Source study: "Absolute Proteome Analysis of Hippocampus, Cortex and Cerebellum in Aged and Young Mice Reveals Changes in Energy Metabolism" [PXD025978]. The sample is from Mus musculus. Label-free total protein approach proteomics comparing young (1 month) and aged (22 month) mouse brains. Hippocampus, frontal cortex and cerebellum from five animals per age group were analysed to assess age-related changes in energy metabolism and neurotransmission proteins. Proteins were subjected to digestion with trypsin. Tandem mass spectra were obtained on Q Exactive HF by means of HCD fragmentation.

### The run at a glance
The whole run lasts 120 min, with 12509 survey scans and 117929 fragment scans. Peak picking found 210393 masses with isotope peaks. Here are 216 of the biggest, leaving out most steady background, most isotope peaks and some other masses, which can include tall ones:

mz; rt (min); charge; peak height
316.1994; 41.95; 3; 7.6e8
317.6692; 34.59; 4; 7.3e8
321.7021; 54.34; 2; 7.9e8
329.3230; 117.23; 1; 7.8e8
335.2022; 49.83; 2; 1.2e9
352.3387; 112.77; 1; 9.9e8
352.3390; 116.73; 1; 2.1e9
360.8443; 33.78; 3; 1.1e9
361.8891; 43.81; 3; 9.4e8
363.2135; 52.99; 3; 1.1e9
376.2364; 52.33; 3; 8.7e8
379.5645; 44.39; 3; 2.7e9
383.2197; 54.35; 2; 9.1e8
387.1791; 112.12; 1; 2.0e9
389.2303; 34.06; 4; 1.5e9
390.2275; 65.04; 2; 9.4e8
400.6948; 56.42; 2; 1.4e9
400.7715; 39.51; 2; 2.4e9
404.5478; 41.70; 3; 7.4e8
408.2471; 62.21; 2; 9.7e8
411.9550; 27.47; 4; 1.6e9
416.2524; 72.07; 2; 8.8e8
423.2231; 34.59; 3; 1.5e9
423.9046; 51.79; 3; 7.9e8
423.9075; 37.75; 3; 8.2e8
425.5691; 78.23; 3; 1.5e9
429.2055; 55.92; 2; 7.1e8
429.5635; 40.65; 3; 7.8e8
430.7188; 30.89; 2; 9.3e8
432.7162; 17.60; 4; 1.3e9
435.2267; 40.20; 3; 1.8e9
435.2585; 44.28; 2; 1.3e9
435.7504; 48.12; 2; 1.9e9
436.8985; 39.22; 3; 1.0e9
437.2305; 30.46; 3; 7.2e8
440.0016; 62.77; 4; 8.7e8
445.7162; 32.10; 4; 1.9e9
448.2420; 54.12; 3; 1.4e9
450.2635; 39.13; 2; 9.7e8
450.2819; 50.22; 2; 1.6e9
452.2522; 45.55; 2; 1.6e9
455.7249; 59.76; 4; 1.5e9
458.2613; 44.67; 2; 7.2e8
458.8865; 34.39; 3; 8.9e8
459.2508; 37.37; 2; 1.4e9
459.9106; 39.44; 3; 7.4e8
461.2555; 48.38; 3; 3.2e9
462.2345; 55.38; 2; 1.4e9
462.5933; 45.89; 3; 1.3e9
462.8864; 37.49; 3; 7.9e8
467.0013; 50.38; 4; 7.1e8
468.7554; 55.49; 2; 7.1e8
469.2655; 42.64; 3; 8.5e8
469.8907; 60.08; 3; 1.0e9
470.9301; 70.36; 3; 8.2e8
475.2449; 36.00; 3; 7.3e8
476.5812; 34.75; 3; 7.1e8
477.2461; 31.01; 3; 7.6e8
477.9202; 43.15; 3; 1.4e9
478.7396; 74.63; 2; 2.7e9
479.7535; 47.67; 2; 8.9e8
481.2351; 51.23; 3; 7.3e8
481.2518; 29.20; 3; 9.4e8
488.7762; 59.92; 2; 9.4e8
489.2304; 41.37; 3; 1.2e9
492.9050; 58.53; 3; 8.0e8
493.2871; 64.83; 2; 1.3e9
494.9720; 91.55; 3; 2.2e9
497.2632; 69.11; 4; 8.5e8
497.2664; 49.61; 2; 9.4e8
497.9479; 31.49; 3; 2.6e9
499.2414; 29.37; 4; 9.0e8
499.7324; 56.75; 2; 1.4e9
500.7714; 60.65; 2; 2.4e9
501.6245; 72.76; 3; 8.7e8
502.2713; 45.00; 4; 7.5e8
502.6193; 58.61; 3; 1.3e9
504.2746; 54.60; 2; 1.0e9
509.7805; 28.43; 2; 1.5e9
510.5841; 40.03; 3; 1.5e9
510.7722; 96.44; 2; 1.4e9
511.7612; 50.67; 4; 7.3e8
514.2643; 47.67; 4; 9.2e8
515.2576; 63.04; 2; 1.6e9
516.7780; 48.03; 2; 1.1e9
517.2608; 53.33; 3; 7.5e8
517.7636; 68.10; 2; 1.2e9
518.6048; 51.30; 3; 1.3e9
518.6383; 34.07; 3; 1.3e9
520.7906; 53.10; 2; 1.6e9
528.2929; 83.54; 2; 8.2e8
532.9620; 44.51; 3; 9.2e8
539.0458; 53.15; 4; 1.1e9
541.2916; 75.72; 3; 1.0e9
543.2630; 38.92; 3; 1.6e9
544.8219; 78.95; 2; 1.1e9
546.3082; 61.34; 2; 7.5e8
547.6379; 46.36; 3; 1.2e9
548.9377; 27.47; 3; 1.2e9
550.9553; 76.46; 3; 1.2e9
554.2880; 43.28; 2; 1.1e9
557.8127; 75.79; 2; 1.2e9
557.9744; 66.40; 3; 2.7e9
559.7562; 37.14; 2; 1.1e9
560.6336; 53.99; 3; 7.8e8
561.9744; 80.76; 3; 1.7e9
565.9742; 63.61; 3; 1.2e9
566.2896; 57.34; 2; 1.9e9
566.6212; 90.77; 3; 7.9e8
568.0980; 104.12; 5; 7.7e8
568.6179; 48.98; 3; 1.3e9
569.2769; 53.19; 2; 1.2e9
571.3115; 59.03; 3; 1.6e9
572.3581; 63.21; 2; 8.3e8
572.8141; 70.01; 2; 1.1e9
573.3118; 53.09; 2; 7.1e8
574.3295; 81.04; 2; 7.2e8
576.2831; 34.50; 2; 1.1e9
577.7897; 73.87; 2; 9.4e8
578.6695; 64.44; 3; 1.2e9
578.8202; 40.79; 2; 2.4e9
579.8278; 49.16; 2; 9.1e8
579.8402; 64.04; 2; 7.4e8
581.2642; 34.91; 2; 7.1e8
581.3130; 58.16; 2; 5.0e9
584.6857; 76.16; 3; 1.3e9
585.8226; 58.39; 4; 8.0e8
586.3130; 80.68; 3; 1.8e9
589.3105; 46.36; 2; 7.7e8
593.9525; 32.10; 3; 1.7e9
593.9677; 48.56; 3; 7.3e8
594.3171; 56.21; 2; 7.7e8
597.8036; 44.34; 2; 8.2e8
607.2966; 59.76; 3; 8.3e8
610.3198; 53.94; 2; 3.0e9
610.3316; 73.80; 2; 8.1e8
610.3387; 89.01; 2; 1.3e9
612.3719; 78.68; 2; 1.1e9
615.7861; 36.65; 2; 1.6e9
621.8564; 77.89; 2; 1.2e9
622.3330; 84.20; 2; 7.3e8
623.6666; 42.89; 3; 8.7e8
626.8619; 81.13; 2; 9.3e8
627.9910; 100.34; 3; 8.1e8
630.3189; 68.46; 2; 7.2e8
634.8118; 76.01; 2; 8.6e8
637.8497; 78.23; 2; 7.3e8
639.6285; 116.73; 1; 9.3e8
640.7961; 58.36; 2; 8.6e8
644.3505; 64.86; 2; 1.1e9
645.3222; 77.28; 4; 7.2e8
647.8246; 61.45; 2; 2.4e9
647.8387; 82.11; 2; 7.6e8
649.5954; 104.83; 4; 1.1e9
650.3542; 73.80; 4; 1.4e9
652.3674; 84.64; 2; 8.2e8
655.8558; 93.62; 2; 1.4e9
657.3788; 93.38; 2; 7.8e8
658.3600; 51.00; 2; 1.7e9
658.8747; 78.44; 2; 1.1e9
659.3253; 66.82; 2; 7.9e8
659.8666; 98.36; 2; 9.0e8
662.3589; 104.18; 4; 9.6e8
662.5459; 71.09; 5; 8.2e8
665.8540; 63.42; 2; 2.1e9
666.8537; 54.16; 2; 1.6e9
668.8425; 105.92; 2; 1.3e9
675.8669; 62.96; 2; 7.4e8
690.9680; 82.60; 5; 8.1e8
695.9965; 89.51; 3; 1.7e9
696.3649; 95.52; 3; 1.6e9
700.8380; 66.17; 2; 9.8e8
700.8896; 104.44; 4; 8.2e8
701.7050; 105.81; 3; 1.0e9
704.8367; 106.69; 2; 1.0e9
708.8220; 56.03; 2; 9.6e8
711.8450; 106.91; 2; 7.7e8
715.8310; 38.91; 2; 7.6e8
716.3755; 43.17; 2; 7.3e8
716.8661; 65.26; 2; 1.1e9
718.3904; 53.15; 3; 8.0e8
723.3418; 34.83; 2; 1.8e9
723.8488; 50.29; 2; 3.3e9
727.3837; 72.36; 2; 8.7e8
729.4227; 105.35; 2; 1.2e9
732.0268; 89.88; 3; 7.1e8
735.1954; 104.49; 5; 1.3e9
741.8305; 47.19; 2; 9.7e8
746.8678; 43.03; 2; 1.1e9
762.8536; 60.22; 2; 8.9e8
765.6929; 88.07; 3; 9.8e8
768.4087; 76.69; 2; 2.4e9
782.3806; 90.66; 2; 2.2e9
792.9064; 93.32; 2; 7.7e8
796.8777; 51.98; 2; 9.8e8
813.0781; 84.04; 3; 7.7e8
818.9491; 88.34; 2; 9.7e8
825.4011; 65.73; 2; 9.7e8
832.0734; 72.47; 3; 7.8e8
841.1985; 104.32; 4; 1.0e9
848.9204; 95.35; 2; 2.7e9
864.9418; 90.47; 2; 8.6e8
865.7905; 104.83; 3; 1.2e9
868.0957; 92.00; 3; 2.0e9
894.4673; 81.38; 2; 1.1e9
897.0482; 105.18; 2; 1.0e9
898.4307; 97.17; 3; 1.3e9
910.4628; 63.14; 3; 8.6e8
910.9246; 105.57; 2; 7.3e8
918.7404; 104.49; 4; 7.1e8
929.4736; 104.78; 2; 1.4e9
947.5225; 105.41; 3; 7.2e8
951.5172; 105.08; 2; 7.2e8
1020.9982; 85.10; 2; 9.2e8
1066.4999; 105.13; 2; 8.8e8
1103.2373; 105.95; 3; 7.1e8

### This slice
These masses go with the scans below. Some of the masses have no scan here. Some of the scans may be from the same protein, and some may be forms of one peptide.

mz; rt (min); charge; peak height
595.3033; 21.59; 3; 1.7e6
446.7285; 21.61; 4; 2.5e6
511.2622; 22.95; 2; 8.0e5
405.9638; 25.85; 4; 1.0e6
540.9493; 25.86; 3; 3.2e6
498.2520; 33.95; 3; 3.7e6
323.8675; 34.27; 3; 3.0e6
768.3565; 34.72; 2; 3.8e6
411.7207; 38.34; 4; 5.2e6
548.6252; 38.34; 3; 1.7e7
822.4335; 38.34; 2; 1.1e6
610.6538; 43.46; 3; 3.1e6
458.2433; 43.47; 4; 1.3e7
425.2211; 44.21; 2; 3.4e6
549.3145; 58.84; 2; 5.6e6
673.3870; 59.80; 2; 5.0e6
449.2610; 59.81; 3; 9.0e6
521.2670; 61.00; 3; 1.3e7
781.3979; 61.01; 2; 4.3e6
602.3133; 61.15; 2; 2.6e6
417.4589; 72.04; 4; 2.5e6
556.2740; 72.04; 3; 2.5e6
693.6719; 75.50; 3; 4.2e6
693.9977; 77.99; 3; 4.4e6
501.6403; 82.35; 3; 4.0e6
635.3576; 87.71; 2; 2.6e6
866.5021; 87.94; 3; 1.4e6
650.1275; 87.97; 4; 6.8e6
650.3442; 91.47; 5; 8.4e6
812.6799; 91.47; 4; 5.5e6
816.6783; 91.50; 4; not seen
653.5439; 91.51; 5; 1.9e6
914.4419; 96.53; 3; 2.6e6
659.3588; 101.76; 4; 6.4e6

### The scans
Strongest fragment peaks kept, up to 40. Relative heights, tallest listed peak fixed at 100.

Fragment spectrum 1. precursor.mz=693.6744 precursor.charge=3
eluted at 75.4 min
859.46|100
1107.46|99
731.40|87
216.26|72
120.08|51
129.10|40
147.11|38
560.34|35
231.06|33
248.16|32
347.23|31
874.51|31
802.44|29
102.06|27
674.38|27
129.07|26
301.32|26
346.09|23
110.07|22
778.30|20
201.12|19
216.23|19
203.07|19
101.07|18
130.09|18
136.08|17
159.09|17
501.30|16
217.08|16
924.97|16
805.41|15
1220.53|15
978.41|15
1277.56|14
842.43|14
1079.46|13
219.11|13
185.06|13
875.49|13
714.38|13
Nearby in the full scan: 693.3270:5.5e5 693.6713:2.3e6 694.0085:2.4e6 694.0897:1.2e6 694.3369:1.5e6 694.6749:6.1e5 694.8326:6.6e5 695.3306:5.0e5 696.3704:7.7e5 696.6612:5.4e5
Fragment ions:
ion	m/z
y1 +K	147.11
y2 +T	248.16
y3 +V	347.23
y6 +GGV	560.34
y7 +N	674.38
y8 +G	731.40
y9 +A	802.44
y10 +G	859.46
y18++	924.97
b2 +DD	231.06
b3 +D	346.09
b6 +FER	778.30
b8 +IS	978.41
b9 +E	1107.46
b10 +L	1220.53
b11 +G	1277.56
y1-H2O	129.10
y1-NH3	130.09
y8-NH3	714.38
y10-NH3	842.43
a2	203.07
a9	1079.46
int. GA-CO	101.07
int. GA	129.07
int. IS	201.12
int. SE	217.08
immonium E	102.06
immonium F	120.08
Matches:
- DDDFERISELGAGNGGVVTK (confidence 0.99)

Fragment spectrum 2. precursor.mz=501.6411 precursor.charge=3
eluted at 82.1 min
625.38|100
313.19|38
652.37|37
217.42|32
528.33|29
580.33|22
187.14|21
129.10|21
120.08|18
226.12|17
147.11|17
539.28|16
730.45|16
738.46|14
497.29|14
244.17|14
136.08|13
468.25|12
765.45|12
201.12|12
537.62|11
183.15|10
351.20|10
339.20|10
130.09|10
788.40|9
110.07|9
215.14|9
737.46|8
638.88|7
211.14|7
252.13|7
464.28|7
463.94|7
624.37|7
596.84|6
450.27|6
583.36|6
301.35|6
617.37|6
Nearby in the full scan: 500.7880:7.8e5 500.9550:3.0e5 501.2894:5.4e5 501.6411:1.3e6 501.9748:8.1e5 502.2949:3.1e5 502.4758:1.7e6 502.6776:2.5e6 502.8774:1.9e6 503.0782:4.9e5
Fragment ions:
ion	m/z
y1 +K	147.11
y4 +PRQ	528.33
y5 +P	625.38
y5++	313.19
y6 +L	738.46
y12+++	463.94
b2 +LP	211.14
b3 +Q	339.20
b6 +LEA	652.37
b7 +L	765.45
y1-H2O	129.10
y1-NH3	130.09
a2	183.15
a6	624.37
a7	737.46
int. PQ	226.12
int. PQLE	468.25
int. PQLEA	539.28
y12+++ M+1	464.28
Matches:
- LPQLEALLPPRQK (confidence 0.99)

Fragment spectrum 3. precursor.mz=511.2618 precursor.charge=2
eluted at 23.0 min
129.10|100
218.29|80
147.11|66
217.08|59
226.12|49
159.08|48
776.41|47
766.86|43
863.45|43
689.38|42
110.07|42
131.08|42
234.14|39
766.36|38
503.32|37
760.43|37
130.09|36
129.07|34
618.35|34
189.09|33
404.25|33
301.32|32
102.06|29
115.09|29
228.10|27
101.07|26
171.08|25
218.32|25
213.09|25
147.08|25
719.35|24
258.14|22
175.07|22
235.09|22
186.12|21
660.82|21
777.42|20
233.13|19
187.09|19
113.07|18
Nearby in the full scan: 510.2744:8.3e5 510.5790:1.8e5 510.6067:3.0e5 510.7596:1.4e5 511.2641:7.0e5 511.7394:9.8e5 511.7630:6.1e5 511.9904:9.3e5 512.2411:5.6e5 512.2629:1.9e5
Fragment ions:
ion	m/z
y1 +K	147.11
y2 +S	234.14
y4 +GI	404.25
y5 +V	503.32
y6 +D	618.35
y7 +A	689.38
y8 +S	776.41
y9 +S	863.45
b2 +AS	159.08
y1-H2O	129.10
y1-NH3	130.09
b3-H2O	228.10
a2	131.08
int. GIS	258.14
Matches:
- ASSSADVGISK (confidence 0.99)

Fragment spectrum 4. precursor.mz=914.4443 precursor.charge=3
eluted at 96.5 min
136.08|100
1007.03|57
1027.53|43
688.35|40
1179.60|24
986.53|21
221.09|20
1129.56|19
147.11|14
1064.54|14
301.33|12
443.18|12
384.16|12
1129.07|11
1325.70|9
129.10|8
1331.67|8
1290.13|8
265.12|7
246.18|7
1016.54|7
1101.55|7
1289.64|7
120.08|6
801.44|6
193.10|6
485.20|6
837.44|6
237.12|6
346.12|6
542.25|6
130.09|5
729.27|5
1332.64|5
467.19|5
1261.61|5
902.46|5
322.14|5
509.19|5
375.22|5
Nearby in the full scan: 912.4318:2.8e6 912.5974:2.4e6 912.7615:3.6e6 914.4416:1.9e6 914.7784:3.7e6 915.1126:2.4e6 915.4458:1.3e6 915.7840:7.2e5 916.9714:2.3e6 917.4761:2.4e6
Fragment ions:
ion	m/z
y1 +K	147.11
y2 +V	246.18
y3 +E	375.22
y6 +PTD	688.35
y7 +I	801.44
y9 +PE	1027.53
y14++	837.44
y17++ +PLE	1007.03
y18++ +D	1064.54
y19++ +E	1129.07
y20++ +T	1179.60
y22++ +GY	1289.64
b2 +YG	221.09
b3 +Y	384.16
b4 +T	485.20
b6 +ED	729.27
y1-H2O	129.10
y1-NH3	130.09
b4-H2O	467.19
a2	193.10
int. YT-CO	237.12
int. YT	265.12
int. GYT	322.14
int. TED	346.12
int. TEDP	443.18
int. YTED	509.19
int. PTDEV	542.25
immonium Y	136.08
y19++ M+1	1129.56
Matches:
- YGYTEDPLEVRIYDPEIPTDEVK (confidence 0.99)

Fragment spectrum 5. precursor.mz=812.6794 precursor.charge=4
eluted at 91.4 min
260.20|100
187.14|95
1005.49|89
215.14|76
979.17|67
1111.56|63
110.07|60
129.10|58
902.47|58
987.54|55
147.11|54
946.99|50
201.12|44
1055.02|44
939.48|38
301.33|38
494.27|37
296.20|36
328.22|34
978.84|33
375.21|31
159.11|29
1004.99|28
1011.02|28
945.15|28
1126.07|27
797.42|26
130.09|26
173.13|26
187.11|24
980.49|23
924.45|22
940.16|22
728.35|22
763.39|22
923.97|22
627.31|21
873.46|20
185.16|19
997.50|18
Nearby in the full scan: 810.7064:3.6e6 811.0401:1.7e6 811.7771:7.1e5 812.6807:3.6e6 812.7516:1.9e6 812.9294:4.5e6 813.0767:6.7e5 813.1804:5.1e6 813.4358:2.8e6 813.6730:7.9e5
Fragment ions:
ion	m/z
y1 +K	147.11
y2 +L	260.20
y9	987.54
y9++	494.27
y22+++	797.42
y24+++ +DI	873.46
y25+++ +S	902.47
y26+++ +Q	945.15
y27+++ +T	978.84
b2 +LS	201.12
y1-H2O	129.10
y1-NH3	130.09
b3-H2O	296.20
b7-NH3	728.35
a2	173.13
immonium H	110.07
y27+++ M+1	979.17
Matches:
- LSLTQSDISHIGSMRVEGIVHPTTAEIDLK (confidence 0.90)

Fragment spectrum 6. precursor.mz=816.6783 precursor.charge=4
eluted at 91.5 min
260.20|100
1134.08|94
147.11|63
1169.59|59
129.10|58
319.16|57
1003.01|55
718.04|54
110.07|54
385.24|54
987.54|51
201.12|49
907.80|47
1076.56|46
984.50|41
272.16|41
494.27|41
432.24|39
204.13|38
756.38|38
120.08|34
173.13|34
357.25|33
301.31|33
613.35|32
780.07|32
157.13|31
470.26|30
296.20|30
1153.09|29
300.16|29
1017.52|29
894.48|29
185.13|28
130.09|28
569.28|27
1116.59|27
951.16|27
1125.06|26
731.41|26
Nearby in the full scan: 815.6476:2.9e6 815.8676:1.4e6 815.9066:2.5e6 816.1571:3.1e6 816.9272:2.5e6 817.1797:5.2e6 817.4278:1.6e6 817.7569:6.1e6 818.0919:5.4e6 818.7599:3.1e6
Relative to scan 5, the neutral mass is about 16.00 Da heavier. Recurring here: scan 5's b2, y1, y2, y9 and y9++. Shifted by that mass, divided by the ion's charge: scan 5's y25+++ to 907.80.
Fragment ions:
ion	m/z
y1 +K	147.11
y2 +L	260.20
y9	987.54
y9++	494.27
y25+++	907.80
b2 +LS	201.12
y1-H2O	129.10
y1-NH3	130.09
b3-H2O	296.20
a2	173.13
int. EGI	300.16
immonium H	110.07
Matches:
- LSLTQSDISHIGSM[Oxidation]RVEGIVHPTTAEIDLK (confidence 0.60)

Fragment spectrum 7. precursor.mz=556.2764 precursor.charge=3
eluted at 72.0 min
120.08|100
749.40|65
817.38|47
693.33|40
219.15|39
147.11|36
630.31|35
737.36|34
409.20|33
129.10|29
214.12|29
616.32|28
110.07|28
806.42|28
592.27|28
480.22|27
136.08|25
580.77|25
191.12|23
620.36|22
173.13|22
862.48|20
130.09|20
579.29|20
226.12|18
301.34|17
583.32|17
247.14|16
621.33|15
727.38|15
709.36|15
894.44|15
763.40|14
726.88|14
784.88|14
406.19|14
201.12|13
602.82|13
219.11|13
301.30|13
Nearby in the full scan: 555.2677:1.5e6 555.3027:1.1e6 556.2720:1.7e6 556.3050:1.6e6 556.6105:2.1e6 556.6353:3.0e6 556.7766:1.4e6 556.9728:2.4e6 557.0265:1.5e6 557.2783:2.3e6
Fragment ions:
ion	m/z
y1 +K	147.11
y4 +GSD	406.19
y5 +W	592.27
y7 +PQ	817.38
y7++	409.20
b2 +FV	247.14
b6	737.36
y1-H2O	129.10
y1-NH3	130.09
a2	219.15
a6	709.36
immonium H	110.07
immonium F	120.08
Matches:
- FVIHCHIPQWGSDK (confidence 0.90)

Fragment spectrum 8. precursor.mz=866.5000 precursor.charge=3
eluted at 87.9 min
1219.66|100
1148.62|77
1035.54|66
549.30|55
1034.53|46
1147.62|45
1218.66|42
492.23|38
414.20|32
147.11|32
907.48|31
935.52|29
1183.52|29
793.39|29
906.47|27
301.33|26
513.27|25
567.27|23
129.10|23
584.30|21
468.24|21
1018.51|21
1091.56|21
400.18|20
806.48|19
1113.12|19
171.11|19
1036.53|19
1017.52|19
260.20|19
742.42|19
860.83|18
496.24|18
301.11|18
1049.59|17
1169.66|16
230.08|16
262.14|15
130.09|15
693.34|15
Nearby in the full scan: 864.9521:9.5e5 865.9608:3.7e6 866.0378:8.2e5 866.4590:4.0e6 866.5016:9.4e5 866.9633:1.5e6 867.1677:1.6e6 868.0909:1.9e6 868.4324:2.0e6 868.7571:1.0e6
Fragment ions:
ion	m/z
y1 +K	147.11
y2 +L	260.20
b15++	806.48
b17++ +EE	935.52
b20++ +LNQ	1113.12
b21++ +L	1169.66
y1-H2O	129.10
y1-NH3	130.09
parent-NH3+++	860.83
Matches:
- ARIAPRHILLAVANDEELNQLLK (confidence 0.60)
Probable second peptide in the scan: VADNLAIQLTTVTEDK (2+, m/z 865.96): b2 171.11, y2 262.14, b4 400.18, y4 492.23, b5 513.27, b6 584.30, y7 793.39, y9 1034.53, y10 1147.62, y11 1218.66

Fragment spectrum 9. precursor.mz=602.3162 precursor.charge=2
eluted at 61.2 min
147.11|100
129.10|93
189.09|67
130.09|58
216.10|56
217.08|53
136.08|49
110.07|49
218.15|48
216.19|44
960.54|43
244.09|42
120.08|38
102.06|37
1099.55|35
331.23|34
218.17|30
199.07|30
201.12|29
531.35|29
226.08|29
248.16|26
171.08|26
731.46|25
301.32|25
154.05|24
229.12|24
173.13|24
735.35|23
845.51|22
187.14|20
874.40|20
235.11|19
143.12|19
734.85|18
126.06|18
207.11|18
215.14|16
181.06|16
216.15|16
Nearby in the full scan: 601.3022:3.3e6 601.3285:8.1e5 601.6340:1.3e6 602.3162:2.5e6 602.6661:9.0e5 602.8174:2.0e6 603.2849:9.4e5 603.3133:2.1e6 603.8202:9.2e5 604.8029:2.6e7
Fragment ions:
ion	m/z
y1 +K	147.11
y2 +A	218.15
y3 +L	331.23
y5 +SI	531.35
y7 +SL	731.46
y8 +N	845.51
y9 +D	960.54
b2 +NE	244.09
y1-H2O	129.10
y1-NH3	130.09
y2-NH3	201.12
b2-H2O	226.08
a2	216.10
immonium E	102.06
Matches:
- NEDNSLSILAK (confidence 0.99)

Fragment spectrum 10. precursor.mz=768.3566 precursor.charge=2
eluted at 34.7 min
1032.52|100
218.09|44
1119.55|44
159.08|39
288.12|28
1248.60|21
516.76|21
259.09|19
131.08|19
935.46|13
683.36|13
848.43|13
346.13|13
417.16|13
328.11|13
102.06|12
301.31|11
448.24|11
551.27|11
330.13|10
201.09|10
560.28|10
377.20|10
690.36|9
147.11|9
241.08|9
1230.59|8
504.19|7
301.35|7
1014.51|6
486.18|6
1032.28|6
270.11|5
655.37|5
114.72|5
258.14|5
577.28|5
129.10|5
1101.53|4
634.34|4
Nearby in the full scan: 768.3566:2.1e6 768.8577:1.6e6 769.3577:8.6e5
Fragment ions:
ion	m/z
y1 +K	147.11
y3 +TE	377.20
y4 +A	448.24
y5 +E	577.28
y6 +L	690.36
y8 +GT	848.43
y9 +S	935.46
y10 +P	1032.52
y10++	516.76
y11 +S	1119.55
y11++	560.28
y12 +E	1248.60
b2 +SA	159.08
b3 +E	288.12
b4 +E	417.16
b5 +S	504.19
y1-H2O	129.10
y2-H2O	258.14
y10-H2O	1014.51
y11-H2O	1101.53
y11-H2O++	551.27
y12-H2O	1230.59
b3-H2O	270.11
b5-H2O	486.18
a2	131.08
int. AE	201.09
int. EE-H2O	241.08
int. EE	259.09
int. EES-H2O	328.11
int. AEE	330.13
int. EES	346.13
immonium E	102.06
Matches:
- SAEESPSGTLEATEK (confidence 0.99)

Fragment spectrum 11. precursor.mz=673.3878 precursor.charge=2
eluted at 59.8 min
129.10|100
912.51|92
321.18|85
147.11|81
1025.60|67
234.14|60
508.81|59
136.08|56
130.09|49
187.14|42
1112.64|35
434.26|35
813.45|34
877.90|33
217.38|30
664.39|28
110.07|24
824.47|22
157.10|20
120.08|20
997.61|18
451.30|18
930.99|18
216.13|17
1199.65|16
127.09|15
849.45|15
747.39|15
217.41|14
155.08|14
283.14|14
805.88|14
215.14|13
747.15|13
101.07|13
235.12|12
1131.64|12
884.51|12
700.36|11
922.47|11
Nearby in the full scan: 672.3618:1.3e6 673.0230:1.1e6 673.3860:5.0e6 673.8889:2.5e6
Fragment ions:
ion	m/z
y1 +K	147.11
y2 +S	234.14
y3 +S	321.18
y4 +I	434.26
y8++	451.30
y9++ +D	508.81
y10 +D	1131.64
b2 +TL	215.14
b6	700.36
b7 +L	813.45
b8 +V	912.51
b9 +I	1025.60
b10 +S	1112.64
y1-H2O	129.10
y1-NH3	130.09
y2-H2O	216.13
a2	187.14
parent-H2O++	664.39
Matches:
- TLDDRVLVISSK (confidence 0.99)

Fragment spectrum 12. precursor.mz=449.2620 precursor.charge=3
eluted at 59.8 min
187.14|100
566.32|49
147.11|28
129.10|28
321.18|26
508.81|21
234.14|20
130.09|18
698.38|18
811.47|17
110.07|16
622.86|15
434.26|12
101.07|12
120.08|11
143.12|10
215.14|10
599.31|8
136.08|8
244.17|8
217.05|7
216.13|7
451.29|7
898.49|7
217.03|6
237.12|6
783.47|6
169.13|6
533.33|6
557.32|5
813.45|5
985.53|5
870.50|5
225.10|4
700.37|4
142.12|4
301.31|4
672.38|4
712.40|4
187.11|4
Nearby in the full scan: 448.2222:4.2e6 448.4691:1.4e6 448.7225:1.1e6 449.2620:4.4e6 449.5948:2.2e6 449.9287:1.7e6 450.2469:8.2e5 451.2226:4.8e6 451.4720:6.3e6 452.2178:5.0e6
Same neutral mass as scan 11, in a different charge state and at about the same time. Shared peaks include that scan's b2, b7, y1, y2, y3, y4, y8++ and y9++.
Fragment ions:
ion	m/z
y1 +K	147.11
y2 +S	234.14
y3 +S	321.18
y4 +I	434.26
y5 +V	533.33
y8++ +RVL	451.29
y9++ +D	508.81
y10++ +D	566.32
y11++ +L	622.86
b2 +TL	215.14
b7	813.45
y1-H2O	129.10
y1-NH3	130.09
y2-H2O	216.13
y10-H2O++	557.32
a2	187.14
Matches:
- TLDDRVLVISSK (confidence 0.99)

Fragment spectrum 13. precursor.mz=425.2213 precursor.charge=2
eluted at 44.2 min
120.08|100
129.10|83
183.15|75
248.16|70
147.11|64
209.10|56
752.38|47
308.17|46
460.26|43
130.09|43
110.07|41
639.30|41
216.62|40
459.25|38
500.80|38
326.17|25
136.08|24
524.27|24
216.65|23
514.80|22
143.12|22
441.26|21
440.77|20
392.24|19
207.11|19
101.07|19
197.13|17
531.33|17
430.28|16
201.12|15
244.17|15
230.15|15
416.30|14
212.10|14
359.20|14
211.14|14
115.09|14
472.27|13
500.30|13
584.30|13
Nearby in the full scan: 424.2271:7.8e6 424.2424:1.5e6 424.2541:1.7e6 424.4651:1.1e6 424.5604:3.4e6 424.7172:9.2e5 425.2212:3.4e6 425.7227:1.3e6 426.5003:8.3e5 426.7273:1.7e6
Fragment ions:
ion	m/z
y1 +K	147.11
y2 +T	248.16
y4 +FE	524.27
y5 +D	639.30
y6 +L	752.38
b2 +PL	211.14
b3 +D	326.17
y1-H2O	129.10
y1-NH3	130.09
y2-H2O	230.15
y3-H2O	359.20
a2	183.15
immonium F	120.08
Matches:
- PLDFETK (confidence 0.95)

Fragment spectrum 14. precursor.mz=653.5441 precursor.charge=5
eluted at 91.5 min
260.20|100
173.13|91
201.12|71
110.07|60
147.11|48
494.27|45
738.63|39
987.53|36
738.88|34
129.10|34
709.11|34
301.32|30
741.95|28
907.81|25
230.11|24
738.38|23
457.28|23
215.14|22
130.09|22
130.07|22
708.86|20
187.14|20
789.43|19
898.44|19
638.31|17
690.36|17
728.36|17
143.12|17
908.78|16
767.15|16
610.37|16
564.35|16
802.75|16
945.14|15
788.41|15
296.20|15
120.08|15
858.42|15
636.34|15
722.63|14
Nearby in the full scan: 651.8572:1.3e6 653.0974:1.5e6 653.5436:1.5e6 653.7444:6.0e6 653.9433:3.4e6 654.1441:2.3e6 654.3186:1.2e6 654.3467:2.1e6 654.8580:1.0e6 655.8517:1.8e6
Relative to scan 5, the neutral mass is about 16.00 Da heavier. Recurring here: scan 5's b2, y1, y2, y9 and y9++. Shifted by that mass, divided by the ion's charge: scan 5's y22+++ to 802.75, y25+++ to 907.81.
Fragment ions:
ion	m/z
y1 +K	147.11
y2 +L	260.20
y7	789.43
y9 +PT	987.53
y9++	494.27
y19+++	690.36
y22+++ +SHI	802.75
y25+++ +SDI	907.81
b2 +LS	201.12
y1-H2O	129.10
y1-NH3	130.09
b3-H2O	296.20
a2	173.13
int. LT-CO	187.14
int. LT	215.14
int. TQ	230.11
immonium H	110.07
Matches:
- LSLTQSDISHIGSM[Oxidation]RVEGIVHPTTAEIDLK (confidence 0.90)

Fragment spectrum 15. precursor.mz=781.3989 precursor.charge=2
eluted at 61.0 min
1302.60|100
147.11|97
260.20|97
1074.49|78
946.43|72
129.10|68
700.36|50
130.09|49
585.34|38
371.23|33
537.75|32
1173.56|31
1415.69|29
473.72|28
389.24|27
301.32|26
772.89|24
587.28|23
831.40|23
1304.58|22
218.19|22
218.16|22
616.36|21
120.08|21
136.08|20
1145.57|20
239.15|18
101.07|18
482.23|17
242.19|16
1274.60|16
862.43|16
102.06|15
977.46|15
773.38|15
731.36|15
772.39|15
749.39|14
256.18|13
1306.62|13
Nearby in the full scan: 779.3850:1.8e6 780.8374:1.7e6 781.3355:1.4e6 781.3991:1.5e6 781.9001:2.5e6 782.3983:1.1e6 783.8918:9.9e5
Fragment ions:
ion	m/z
y1 +K	147.11
y2 +L	260.20
y3 +E	389.24
y5 +QV	616.36
y7 +MD	862.43
y8 +D	977.46
y11 +ITD	1306.62
b2 +VR	256.18
b5 +ITD	585.34
b6 +D	700.36
b7 +M	831.40
b8 +D	946.43
b8++	473.72
b9 +Q	1074.49
b9++	537.75
b10 +V	1173.56
b10++	587.28
b11 +E	1302.60
b12 +L	1415.69
y1-H2O	129.10
y1-NH3	130.09
y2-H2O	242.19
y3-H2O	371.23
b2-NH3	239.15
a11	1274.60
parent-H2O++	772.39
parent-NH3++	772.89
immonium Q	101.07
immonium E	102.06
Matches:
- VRITDDMDQVELK (confidence 0.99)

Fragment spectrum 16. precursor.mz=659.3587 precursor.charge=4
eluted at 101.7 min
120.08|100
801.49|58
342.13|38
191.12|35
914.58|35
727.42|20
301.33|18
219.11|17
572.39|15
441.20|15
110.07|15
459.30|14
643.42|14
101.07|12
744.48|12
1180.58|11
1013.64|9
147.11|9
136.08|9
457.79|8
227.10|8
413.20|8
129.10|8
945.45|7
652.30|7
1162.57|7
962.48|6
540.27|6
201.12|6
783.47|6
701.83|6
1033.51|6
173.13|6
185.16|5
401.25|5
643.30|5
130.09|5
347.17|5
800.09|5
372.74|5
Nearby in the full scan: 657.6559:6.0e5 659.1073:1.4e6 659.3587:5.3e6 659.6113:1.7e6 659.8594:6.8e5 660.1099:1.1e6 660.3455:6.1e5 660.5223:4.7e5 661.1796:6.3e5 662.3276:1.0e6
Fragment ions:
ion	m/z
y1 +K	147.11
y4 +GRV	459.30
y5 +I	572.39
y6 +A	643.42
y7 +T	744.48
y7++	372.74
y8 +G	801.49
y8++	401.25
y9 +L	914.58
y9++	457.79
y10 +V	1013.64
y14++	727.42
b2 +FA	219.11
b3 +Q	347.17
b10	1180.58
y1-H2O	129.10
y1-NH3	130.09
y8-H2O	783.47
b10-H2O	1162.57
a2	191.12
int. SL-CO	173.13
int. SL	201.12
int. PE	227.10
int. PED	342.13
int. SVPE	413.20
int. VPED	441.20
int. PEDVV	540.27
immonium Q	101.07
immonium H	110.07
immonium F	120.08
immonium Y	136.08
Matches:
- FAQSLYHFSVPEDVVLGTAIGRVK selected as M+1 (confidence 0.90)

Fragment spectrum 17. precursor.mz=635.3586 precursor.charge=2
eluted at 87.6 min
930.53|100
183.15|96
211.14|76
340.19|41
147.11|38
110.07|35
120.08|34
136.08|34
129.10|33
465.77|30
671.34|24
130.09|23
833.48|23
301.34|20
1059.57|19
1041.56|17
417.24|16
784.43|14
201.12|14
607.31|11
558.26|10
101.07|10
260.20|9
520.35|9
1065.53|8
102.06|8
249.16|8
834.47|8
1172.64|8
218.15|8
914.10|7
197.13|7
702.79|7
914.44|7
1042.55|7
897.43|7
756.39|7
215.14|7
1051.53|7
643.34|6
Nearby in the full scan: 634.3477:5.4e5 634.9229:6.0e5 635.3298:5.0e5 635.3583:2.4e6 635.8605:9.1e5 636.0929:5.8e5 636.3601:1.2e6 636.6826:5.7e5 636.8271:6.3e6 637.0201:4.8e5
Fragment ions:
ion	m/z
y1 +K	147.11
y2 +I	260.20
y4 +FI	520.35
y7 +PSE	833.48
y7++	417.24
y8 +P	930.53
y8++	465.77
y9 +E	1059.57
y10 +L	1172.64
b2 +PL	211.14
b3 +E	340.19
b8	897.43
y1-H2O	129.10
y1-NH3	130.09
y9-H2O	1041.56
y9-NH3	1042.55
a2	183.15
int. PPSEF	558.26
int. PPSEFI	671.34
immonium E	102.06
immonium F	120.08
Matches:
- PLEPPSEFIIK (confidence 0.99)

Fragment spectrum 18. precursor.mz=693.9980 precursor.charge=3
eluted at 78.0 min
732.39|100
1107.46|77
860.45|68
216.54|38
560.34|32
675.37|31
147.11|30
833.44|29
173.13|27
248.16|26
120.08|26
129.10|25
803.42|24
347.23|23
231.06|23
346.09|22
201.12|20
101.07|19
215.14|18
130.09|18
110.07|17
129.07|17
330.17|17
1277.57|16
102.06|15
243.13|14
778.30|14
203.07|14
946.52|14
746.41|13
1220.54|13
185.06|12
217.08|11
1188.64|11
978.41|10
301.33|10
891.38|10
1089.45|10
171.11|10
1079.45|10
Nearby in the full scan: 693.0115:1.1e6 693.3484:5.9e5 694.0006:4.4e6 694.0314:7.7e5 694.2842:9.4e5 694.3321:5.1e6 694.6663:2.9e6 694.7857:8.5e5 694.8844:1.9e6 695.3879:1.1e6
Compared with scan 1, this peptide measures about 0.97 Da heavier. Shared peaks include scan 1's b8, b9, b10, b11, y1, y2, y3 and y6. Shifted by that mass: that scan's y7 to 675.37, y8 to 732.39, y9 to 803.42, y10 to 860.45.
Fragment ions:
ion	m/z
y1 +K	147.11
y2 +T	248.16
y3 +V	347.23
y6 +GGV	560.34
y7 +N[Deamidated]	675.37
y8 +G	732.39
y9 +A	803.42
y10 +G	860.45
b2 +DD	231.06
b3 +D	346.09
b6 +FER	778.30
b7 +I	891.38
b8 +S	978.41
b9 +E	1107.46
b10 +L	1220.54
b11 +G	1277.57
y1-H2O	129.10
y1-NH3	130.09
y4-NH3++	215.14
b9-H2O	1089.45
a2	203.07
int. GA-CO	101.07
int. GA	129.07
int. LG	171.11
int. IS-CO	173.13
int. IS	201.12
int. SE	217.08
int. EL	243.13
int. ISE	330.17
immonium E	102.06
immonium F	120.08
Matches:
- DDDFERISELGAGN[Deamidated]GGVVTK (confidence 0.99)

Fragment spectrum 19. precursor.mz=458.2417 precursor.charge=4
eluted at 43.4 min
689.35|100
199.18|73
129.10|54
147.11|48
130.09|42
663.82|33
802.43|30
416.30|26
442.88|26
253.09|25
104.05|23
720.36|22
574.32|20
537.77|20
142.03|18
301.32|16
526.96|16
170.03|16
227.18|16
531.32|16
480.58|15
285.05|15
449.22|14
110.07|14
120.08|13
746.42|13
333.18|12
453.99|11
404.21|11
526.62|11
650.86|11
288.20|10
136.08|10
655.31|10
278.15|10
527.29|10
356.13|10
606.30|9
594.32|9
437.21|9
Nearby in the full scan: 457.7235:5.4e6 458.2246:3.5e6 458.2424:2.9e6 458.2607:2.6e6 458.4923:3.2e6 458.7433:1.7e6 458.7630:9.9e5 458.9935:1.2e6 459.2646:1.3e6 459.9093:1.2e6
Fragment ions:
ion	m/z
y1 +K	147.11
y2 +M	278.15
y13+++	526.62
b2 +DH	253.09
b10++	606.30
b11++ +D	663.82
b11+++	442.88
b12++ +L	720.36
b12+++	480.58
y1-H2O	129.10
y1-NH3	130.09
b11-NH3++	655.31
parent-NH3++++	453.99
immonium M	104.05
immonium H	110.07
immonium F	120.08
y13+++ M+1	526.96
Matches:
- DHSVFQRRGQDLIMK (confidence 0.90)

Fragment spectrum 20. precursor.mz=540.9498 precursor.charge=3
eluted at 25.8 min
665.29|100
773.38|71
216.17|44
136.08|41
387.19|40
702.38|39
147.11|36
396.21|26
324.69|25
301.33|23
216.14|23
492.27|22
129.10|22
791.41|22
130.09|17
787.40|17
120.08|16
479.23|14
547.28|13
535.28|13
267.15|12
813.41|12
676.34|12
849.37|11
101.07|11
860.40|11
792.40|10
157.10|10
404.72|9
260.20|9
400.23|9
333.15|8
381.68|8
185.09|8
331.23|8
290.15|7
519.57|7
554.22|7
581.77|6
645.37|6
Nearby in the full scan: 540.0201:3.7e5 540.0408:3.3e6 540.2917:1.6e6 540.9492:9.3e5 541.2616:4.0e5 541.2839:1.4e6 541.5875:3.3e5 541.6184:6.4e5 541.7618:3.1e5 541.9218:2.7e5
Fragment ions:
ion	m/z
y1 +K	147.11
y2 +I	260.20
y3 +A	331.23
y7	702.38
b3 +KRD	400.23
b6 +IYD	791.41
b6++	396.21
b10++	581.77
y1-H2O	129.10
y1-NH3	130.09
y8-NH3	813.41
parent-NH3+++	535.28
immonium Q	101.07
immonium Y	136.08
Matches:
- KRDIYDQGGEQAIK (confidence 0.99)

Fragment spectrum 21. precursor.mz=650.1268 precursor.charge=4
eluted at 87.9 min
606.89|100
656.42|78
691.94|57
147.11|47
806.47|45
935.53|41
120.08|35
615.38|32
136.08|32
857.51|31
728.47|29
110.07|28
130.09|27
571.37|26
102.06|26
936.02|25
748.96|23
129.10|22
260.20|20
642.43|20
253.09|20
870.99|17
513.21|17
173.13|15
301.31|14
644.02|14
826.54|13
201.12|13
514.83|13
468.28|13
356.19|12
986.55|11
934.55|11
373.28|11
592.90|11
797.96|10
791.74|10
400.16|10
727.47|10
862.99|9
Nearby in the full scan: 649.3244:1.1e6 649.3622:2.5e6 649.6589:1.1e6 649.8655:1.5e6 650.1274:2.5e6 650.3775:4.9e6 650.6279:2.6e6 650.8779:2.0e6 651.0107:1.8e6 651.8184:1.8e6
Fragment ions:
ion	m/z
y1 +K	147.11
y2 +L	260.20
y3 +L	373.28
y5 +NQ	615.38
y6 +L	728.47
y7 +E	857.51
y8 +E	986.55
b9++	514.83
b10++ +L	571.37
b11++ +A	606.89
b12++ +V	656.42
b13++ +A	691.94
b14++ +N	748.96
b15++ +D	806.47
b16++ +E	870.99
y1-H2O	129.10
y1-NH3	130.09
b15-NH3++	797.96
int. LNQ	356.19
immonium E	102.06
immonium H	110.07
Matches:
- ARIAPRHILLAVANDEELNQLLK (confidence 0.99)

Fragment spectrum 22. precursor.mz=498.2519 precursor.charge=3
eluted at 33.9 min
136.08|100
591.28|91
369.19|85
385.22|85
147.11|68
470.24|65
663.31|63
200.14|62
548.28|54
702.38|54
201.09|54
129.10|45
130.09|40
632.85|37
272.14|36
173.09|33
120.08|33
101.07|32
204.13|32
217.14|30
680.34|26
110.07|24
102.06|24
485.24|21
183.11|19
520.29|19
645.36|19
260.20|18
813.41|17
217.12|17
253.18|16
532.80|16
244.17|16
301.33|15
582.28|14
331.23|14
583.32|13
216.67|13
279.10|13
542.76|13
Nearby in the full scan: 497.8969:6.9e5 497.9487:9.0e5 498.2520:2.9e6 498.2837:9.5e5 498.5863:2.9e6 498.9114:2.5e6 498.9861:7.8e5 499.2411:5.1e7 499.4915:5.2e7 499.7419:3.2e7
Compared with scan 20, the neutral mass is about 128.09 Da lighter. Shared peaks include scan 20's y1, y2, y3 and y7. Moved by the same mass: that scan's b3 to 272.14 (b2 here), b6 to 663.31 (b5 here).
Fragment ions:
ion	m/z
y1 +K	147.11
y2 +I	260.20
y3 +A	331.23
y6 +GEQ	645.36
y7 +G	702.38
b2 +RD	272.14
b3 +I	385.22
b4 +Y	548.28
b5 +D	663.31
y1-H2O	129.10
y1-NH3	130.09
y8-NH3	813.41
a4	520.29
immonium Q	101.07
immonium E	102.06
immonium Y	136.08
Matches:
- RDIYDQGGEQAIK (confidence 0.99)

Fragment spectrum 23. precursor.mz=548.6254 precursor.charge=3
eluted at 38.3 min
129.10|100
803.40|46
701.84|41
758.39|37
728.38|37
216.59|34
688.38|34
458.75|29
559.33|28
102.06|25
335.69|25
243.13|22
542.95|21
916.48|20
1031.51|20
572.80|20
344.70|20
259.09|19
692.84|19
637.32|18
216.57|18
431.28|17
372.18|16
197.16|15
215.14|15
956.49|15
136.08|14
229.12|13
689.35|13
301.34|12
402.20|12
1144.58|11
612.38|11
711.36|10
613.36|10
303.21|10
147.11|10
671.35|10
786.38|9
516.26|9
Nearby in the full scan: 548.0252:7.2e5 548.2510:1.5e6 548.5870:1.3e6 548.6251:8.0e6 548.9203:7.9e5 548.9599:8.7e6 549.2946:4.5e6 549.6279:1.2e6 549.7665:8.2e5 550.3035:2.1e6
Fragment ions:
ion	m/z
y1 +K	147.11
y2 +R	303.21
y3 +Q	431.28
y4 +Q	559.33
y5 +E	688.38
y6 +D	803.40
y6++	402.20
y7 +L	916.48
y7++	458.75
y8 +D	1031.51
y8++	516.26
y9 +L	1144.58
y9++	572.80
y10++ +E	637.32
y11++ +E	701.84
y12++ +L	758.39
b5	613.36
b6 +D	728.38
b8 +LD	956.49
y1-H2O	129.10
y5-NH3	671.35
y5-H2O++	335.69
y6-NH3	786.38
y11-H2O++	692.84
b6-NH3	711.36
parent-NH3+++	542.95
int. LE-CO	215.14
int. LD	229.12
int. LE	243.13
int. EE	259.09
int. LEE	372.18
immonium E	102.06
Matches:
- KLEELDLDEQQRK (confidence 0.99)

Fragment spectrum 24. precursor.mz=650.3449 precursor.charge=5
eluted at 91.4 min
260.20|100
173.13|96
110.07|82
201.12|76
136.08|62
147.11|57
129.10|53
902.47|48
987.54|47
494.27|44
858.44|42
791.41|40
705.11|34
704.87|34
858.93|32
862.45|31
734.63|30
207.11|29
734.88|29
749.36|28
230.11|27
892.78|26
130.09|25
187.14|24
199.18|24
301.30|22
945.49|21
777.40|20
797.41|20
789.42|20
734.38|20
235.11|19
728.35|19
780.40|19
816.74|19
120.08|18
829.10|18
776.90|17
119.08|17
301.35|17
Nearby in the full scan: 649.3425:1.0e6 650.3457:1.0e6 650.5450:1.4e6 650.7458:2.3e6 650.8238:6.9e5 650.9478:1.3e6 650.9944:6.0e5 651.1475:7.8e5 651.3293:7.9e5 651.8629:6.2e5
Same neutral mass as scan 5, in a different charge state and at about the same time. Recurring here: scan 5's b2, y1, y2, y9, y9++ and y25+++.
Fragment ions:
ion	m/z
y1 +K	147.11
y2 +L	260.20
y9	987.54
y9++	494.27
y25+++	902.47
b2 +LS	201.12
b9	945.49
y1-H2O	129.10
y1-NH3	130.09
b7-NH3	728.35
a2	173.13
int. TQ	230.11
immonium H	110.07
Matches:
- LSLTQSDISHIGSMRVEGIVHPTTAEIDLK (confidence 0.60)

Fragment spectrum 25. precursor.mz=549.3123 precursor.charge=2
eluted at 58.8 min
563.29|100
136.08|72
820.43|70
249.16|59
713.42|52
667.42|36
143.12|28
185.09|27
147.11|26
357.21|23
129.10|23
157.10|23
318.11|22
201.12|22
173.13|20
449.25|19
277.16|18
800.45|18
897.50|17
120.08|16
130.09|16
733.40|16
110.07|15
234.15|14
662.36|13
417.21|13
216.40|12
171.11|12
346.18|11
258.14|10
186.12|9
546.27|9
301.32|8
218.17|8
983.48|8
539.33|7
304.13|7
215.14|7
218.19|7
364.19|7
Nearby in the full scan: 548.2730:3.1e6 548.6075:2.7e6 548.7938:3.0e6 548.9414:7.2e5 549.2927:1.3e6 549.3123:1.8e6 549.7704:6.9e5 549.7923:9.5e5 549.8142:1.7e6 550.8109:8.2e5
Fragment ions:
ion	m/z
y1 +K	147.11
y6	713.42
y6++	357.21
y7 +S	800.45
y8 +P	897.50
y8++	449.25
b2 +IS	201.12
y1-H2O	129.10
y1-NH3	130.09
a2	173.13
Matches:
- ISPSPELNLK (confidence 0.90)

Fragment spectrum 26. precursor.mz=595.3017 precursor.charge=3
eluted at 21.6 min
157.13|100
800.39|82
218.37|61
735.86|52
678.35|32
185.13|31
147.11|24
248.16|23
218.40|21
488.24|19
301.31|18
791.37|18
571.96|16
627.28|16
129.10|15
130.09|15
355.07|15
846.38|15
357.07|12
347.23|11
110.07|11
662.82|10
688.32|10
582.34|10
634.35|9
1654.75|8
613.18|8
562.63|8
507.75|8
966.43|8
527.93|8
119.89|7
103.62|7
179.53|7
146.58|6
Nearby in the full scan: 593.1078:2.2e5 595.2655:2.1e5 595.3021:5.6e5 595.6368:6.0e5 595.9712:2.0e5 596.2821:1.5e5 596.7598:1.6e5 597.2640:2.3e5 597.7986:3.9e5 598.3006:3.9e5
Fragment ions:
ion	m/z
y1 +K	147.11
y2 +T	248.16
y3 +V	347.23
y6 +GTE	634.35
y13++	678.35
y14++ +D	735.86
y15++ +E	800.39
b2 +AL	185.13
y1-H2O	129.10
y1-NH3	130.09
a2	157.13
immonium H	110.07
Matches:
- ALEDGGQRSVHGTEVTK (confidence 0.90)

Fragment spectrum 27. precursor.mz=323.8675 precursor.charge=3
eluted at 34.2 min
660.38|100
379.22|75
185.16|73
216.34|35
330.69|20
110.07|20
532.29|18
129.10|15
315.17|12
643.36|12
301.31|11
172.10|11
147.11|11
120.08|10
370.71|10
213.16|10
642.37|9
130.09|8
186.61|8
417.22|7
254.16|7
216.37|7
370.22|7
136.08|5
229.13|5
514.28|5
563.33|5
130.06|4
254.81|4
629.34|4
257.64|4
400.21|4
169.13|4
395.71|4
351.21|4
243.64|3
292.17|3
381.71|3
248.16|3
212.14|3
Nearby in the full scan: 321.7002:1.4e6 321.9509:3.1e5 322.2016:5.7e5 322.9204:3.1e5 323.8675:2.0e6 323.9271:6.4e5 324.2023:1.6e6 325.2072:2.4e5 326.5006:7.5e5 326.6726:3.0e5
Fragment ions:
ion	m/z
y1 +K	147.11
y4 +RYP	563.33
y5 +P	660.38
y5++	330.69
y6++ +P	379.22
b2 +LV	213.16
y1-H2O	129.10
y1-NH3	130.09
y5-NH3	643.36
y6-NH3++	370.71
a2	185.16
int. PR	254.16
int. PPR	351.21
int. PRY	417.22
immonium Y	136.08
Matches:
- LVPPRYPK (confidence 0.99)

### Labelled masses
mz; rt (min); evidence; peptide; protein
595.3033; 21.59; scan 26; ALEDGGQRSVHGTEVTK; Znf638
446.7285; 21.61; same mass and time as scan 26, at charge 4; ALEDGGQRSVHGTEVTK; Znf638
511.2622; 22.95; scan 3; ASSSADVGISK; Erbin
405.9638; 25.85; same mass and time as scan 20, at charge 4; KRDIYDQGGEQAIK; Dnaja4
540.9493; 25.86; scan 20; KRDIYDQGGEQAIK; Dnaja4
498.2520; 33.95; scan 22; RDIYDQGGEQAIK; Dnaja4
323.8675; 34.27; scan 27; LVPPRYPK; Clic6
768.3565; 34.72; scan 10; SAEESPSGTLEATEK; Znf638
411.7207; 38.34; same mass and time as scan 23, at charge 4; KLEELDLDEQQRK; Map2k2
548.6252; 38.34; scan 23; KLEELDLDEQQRK; Map2k2
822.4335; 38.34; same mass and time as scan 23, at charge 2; KLEELDLDEQQRK; Map2k2
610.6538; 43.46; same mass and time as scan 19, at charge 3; DHSVFQRRGQDLIMK; Dnaja4
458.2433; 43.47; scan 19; DHSVFQRRGQDLIMK; Dnaja4
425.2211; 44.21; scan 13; PLDFETK; Cdh8 (or a close relative)
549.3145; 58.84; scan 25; ISPSPELNLK; Znf638
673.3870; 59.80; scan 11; TLDDRVLVISSK; Dnaja4
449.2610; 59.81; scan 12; TLDDRVLVISSK; Dnaja4
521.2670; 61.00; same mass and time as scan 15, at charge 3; VRITDDMDQVELK; Dnaja4
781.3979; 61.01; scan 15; VRITDDMDQVELK; Dnaja4
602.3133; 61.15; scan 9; NEDNSLSILAK; Cdh8
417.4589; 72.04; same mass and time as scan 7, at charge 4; FVIHCHIPQWGSDK; Macroh2a2
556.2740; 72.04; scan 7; FVIHCHIPQWGSDK; Macroh2a2
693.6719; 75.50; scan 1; DDDFERISELGAGNGGVVTK; Map2k2
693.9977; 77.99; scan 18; DDDFERISELGAGN[Deamidated]GGVVTK; Map2k2
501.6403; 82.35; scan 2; LPQLEALLPPRQK; Dnaja4
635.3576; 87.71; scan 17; PLEPPSEFIIK; Cdh8 (or a close relative)
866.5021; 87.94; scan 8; ARIAPRHILLAVANDEELNQLLK (uncertain); Macroh2a2, if the peptide is right
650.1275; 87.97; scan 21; ARIAPRHILLAVANDEELNQLLK; Macroh2a2
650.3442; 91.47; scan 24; LSLTQSDISHIGSMRVEGIVHPTTAEIDLK (uncertain); Macroh2a2, if the peptide is right
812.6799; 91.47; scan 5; LSLTQSDISHIGSMRVEGIVHPTTAEIDLK; Macroh2a2
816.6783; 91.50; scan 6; LSLTQSDISHIGSM[Oxidation]RVEGIVHPTTAEIDLK (uncertain); Macroh2a2, if the peptide is right
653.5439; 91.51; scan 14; LSLTQSDISHIGSM[Oxidation]RVEGIVHPTTAEIDLK; Macroh2a2
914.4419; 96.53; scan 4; YGYTEDPLEVRIYDPEIPTDEVK; Znf638
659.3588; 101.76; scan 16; FAQSLYHFSVPEDVVLGTAIGRVK selected as M+1; Cdh8

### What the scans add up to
- Scans 1, 18 and 23: 2 peptides of Dual specificity mitogen-activated protein kinase kinase 2 (Map2k2, Q63932). These scans cover residues 40-52 and 69-88 of its 401 residues.
- Scans 2, 11, 12, 15, 19, 20 and 22: 6 peptides of DnaJ homolog subfamily A member 4 (Dnaja4, Q9JMC3). These scans cover residues 60-73, 248-262, 280-291 and 340-365 of its 397 residues.
- Scans 4, 10, 25 and 26: 4 peptides of Zinc finger protein 638 (Znf638, Q61464). These scans cover residues 217-239, 578-594, 877-891 and 1568-1577 of its 1960 residues.
- Scans 5, 7, 14 and 21: 3 peptides of Core histone macro-H2A.2 (Macroh2a2, Q8CCK0). These scans cover residues 74-96, 197-226 and 272-285 of its 372 residues. Scans 6, 8 and 24 may belong here too.
- Scans 9, 13, 16 and 17: 4 peptides of Cadherin-8 (Cdh8, P97291). These scans cover residues 146-156, 276-299, 342-348 and 550-560 of its 799 residues. 2 of the peptides could also come from a close relative.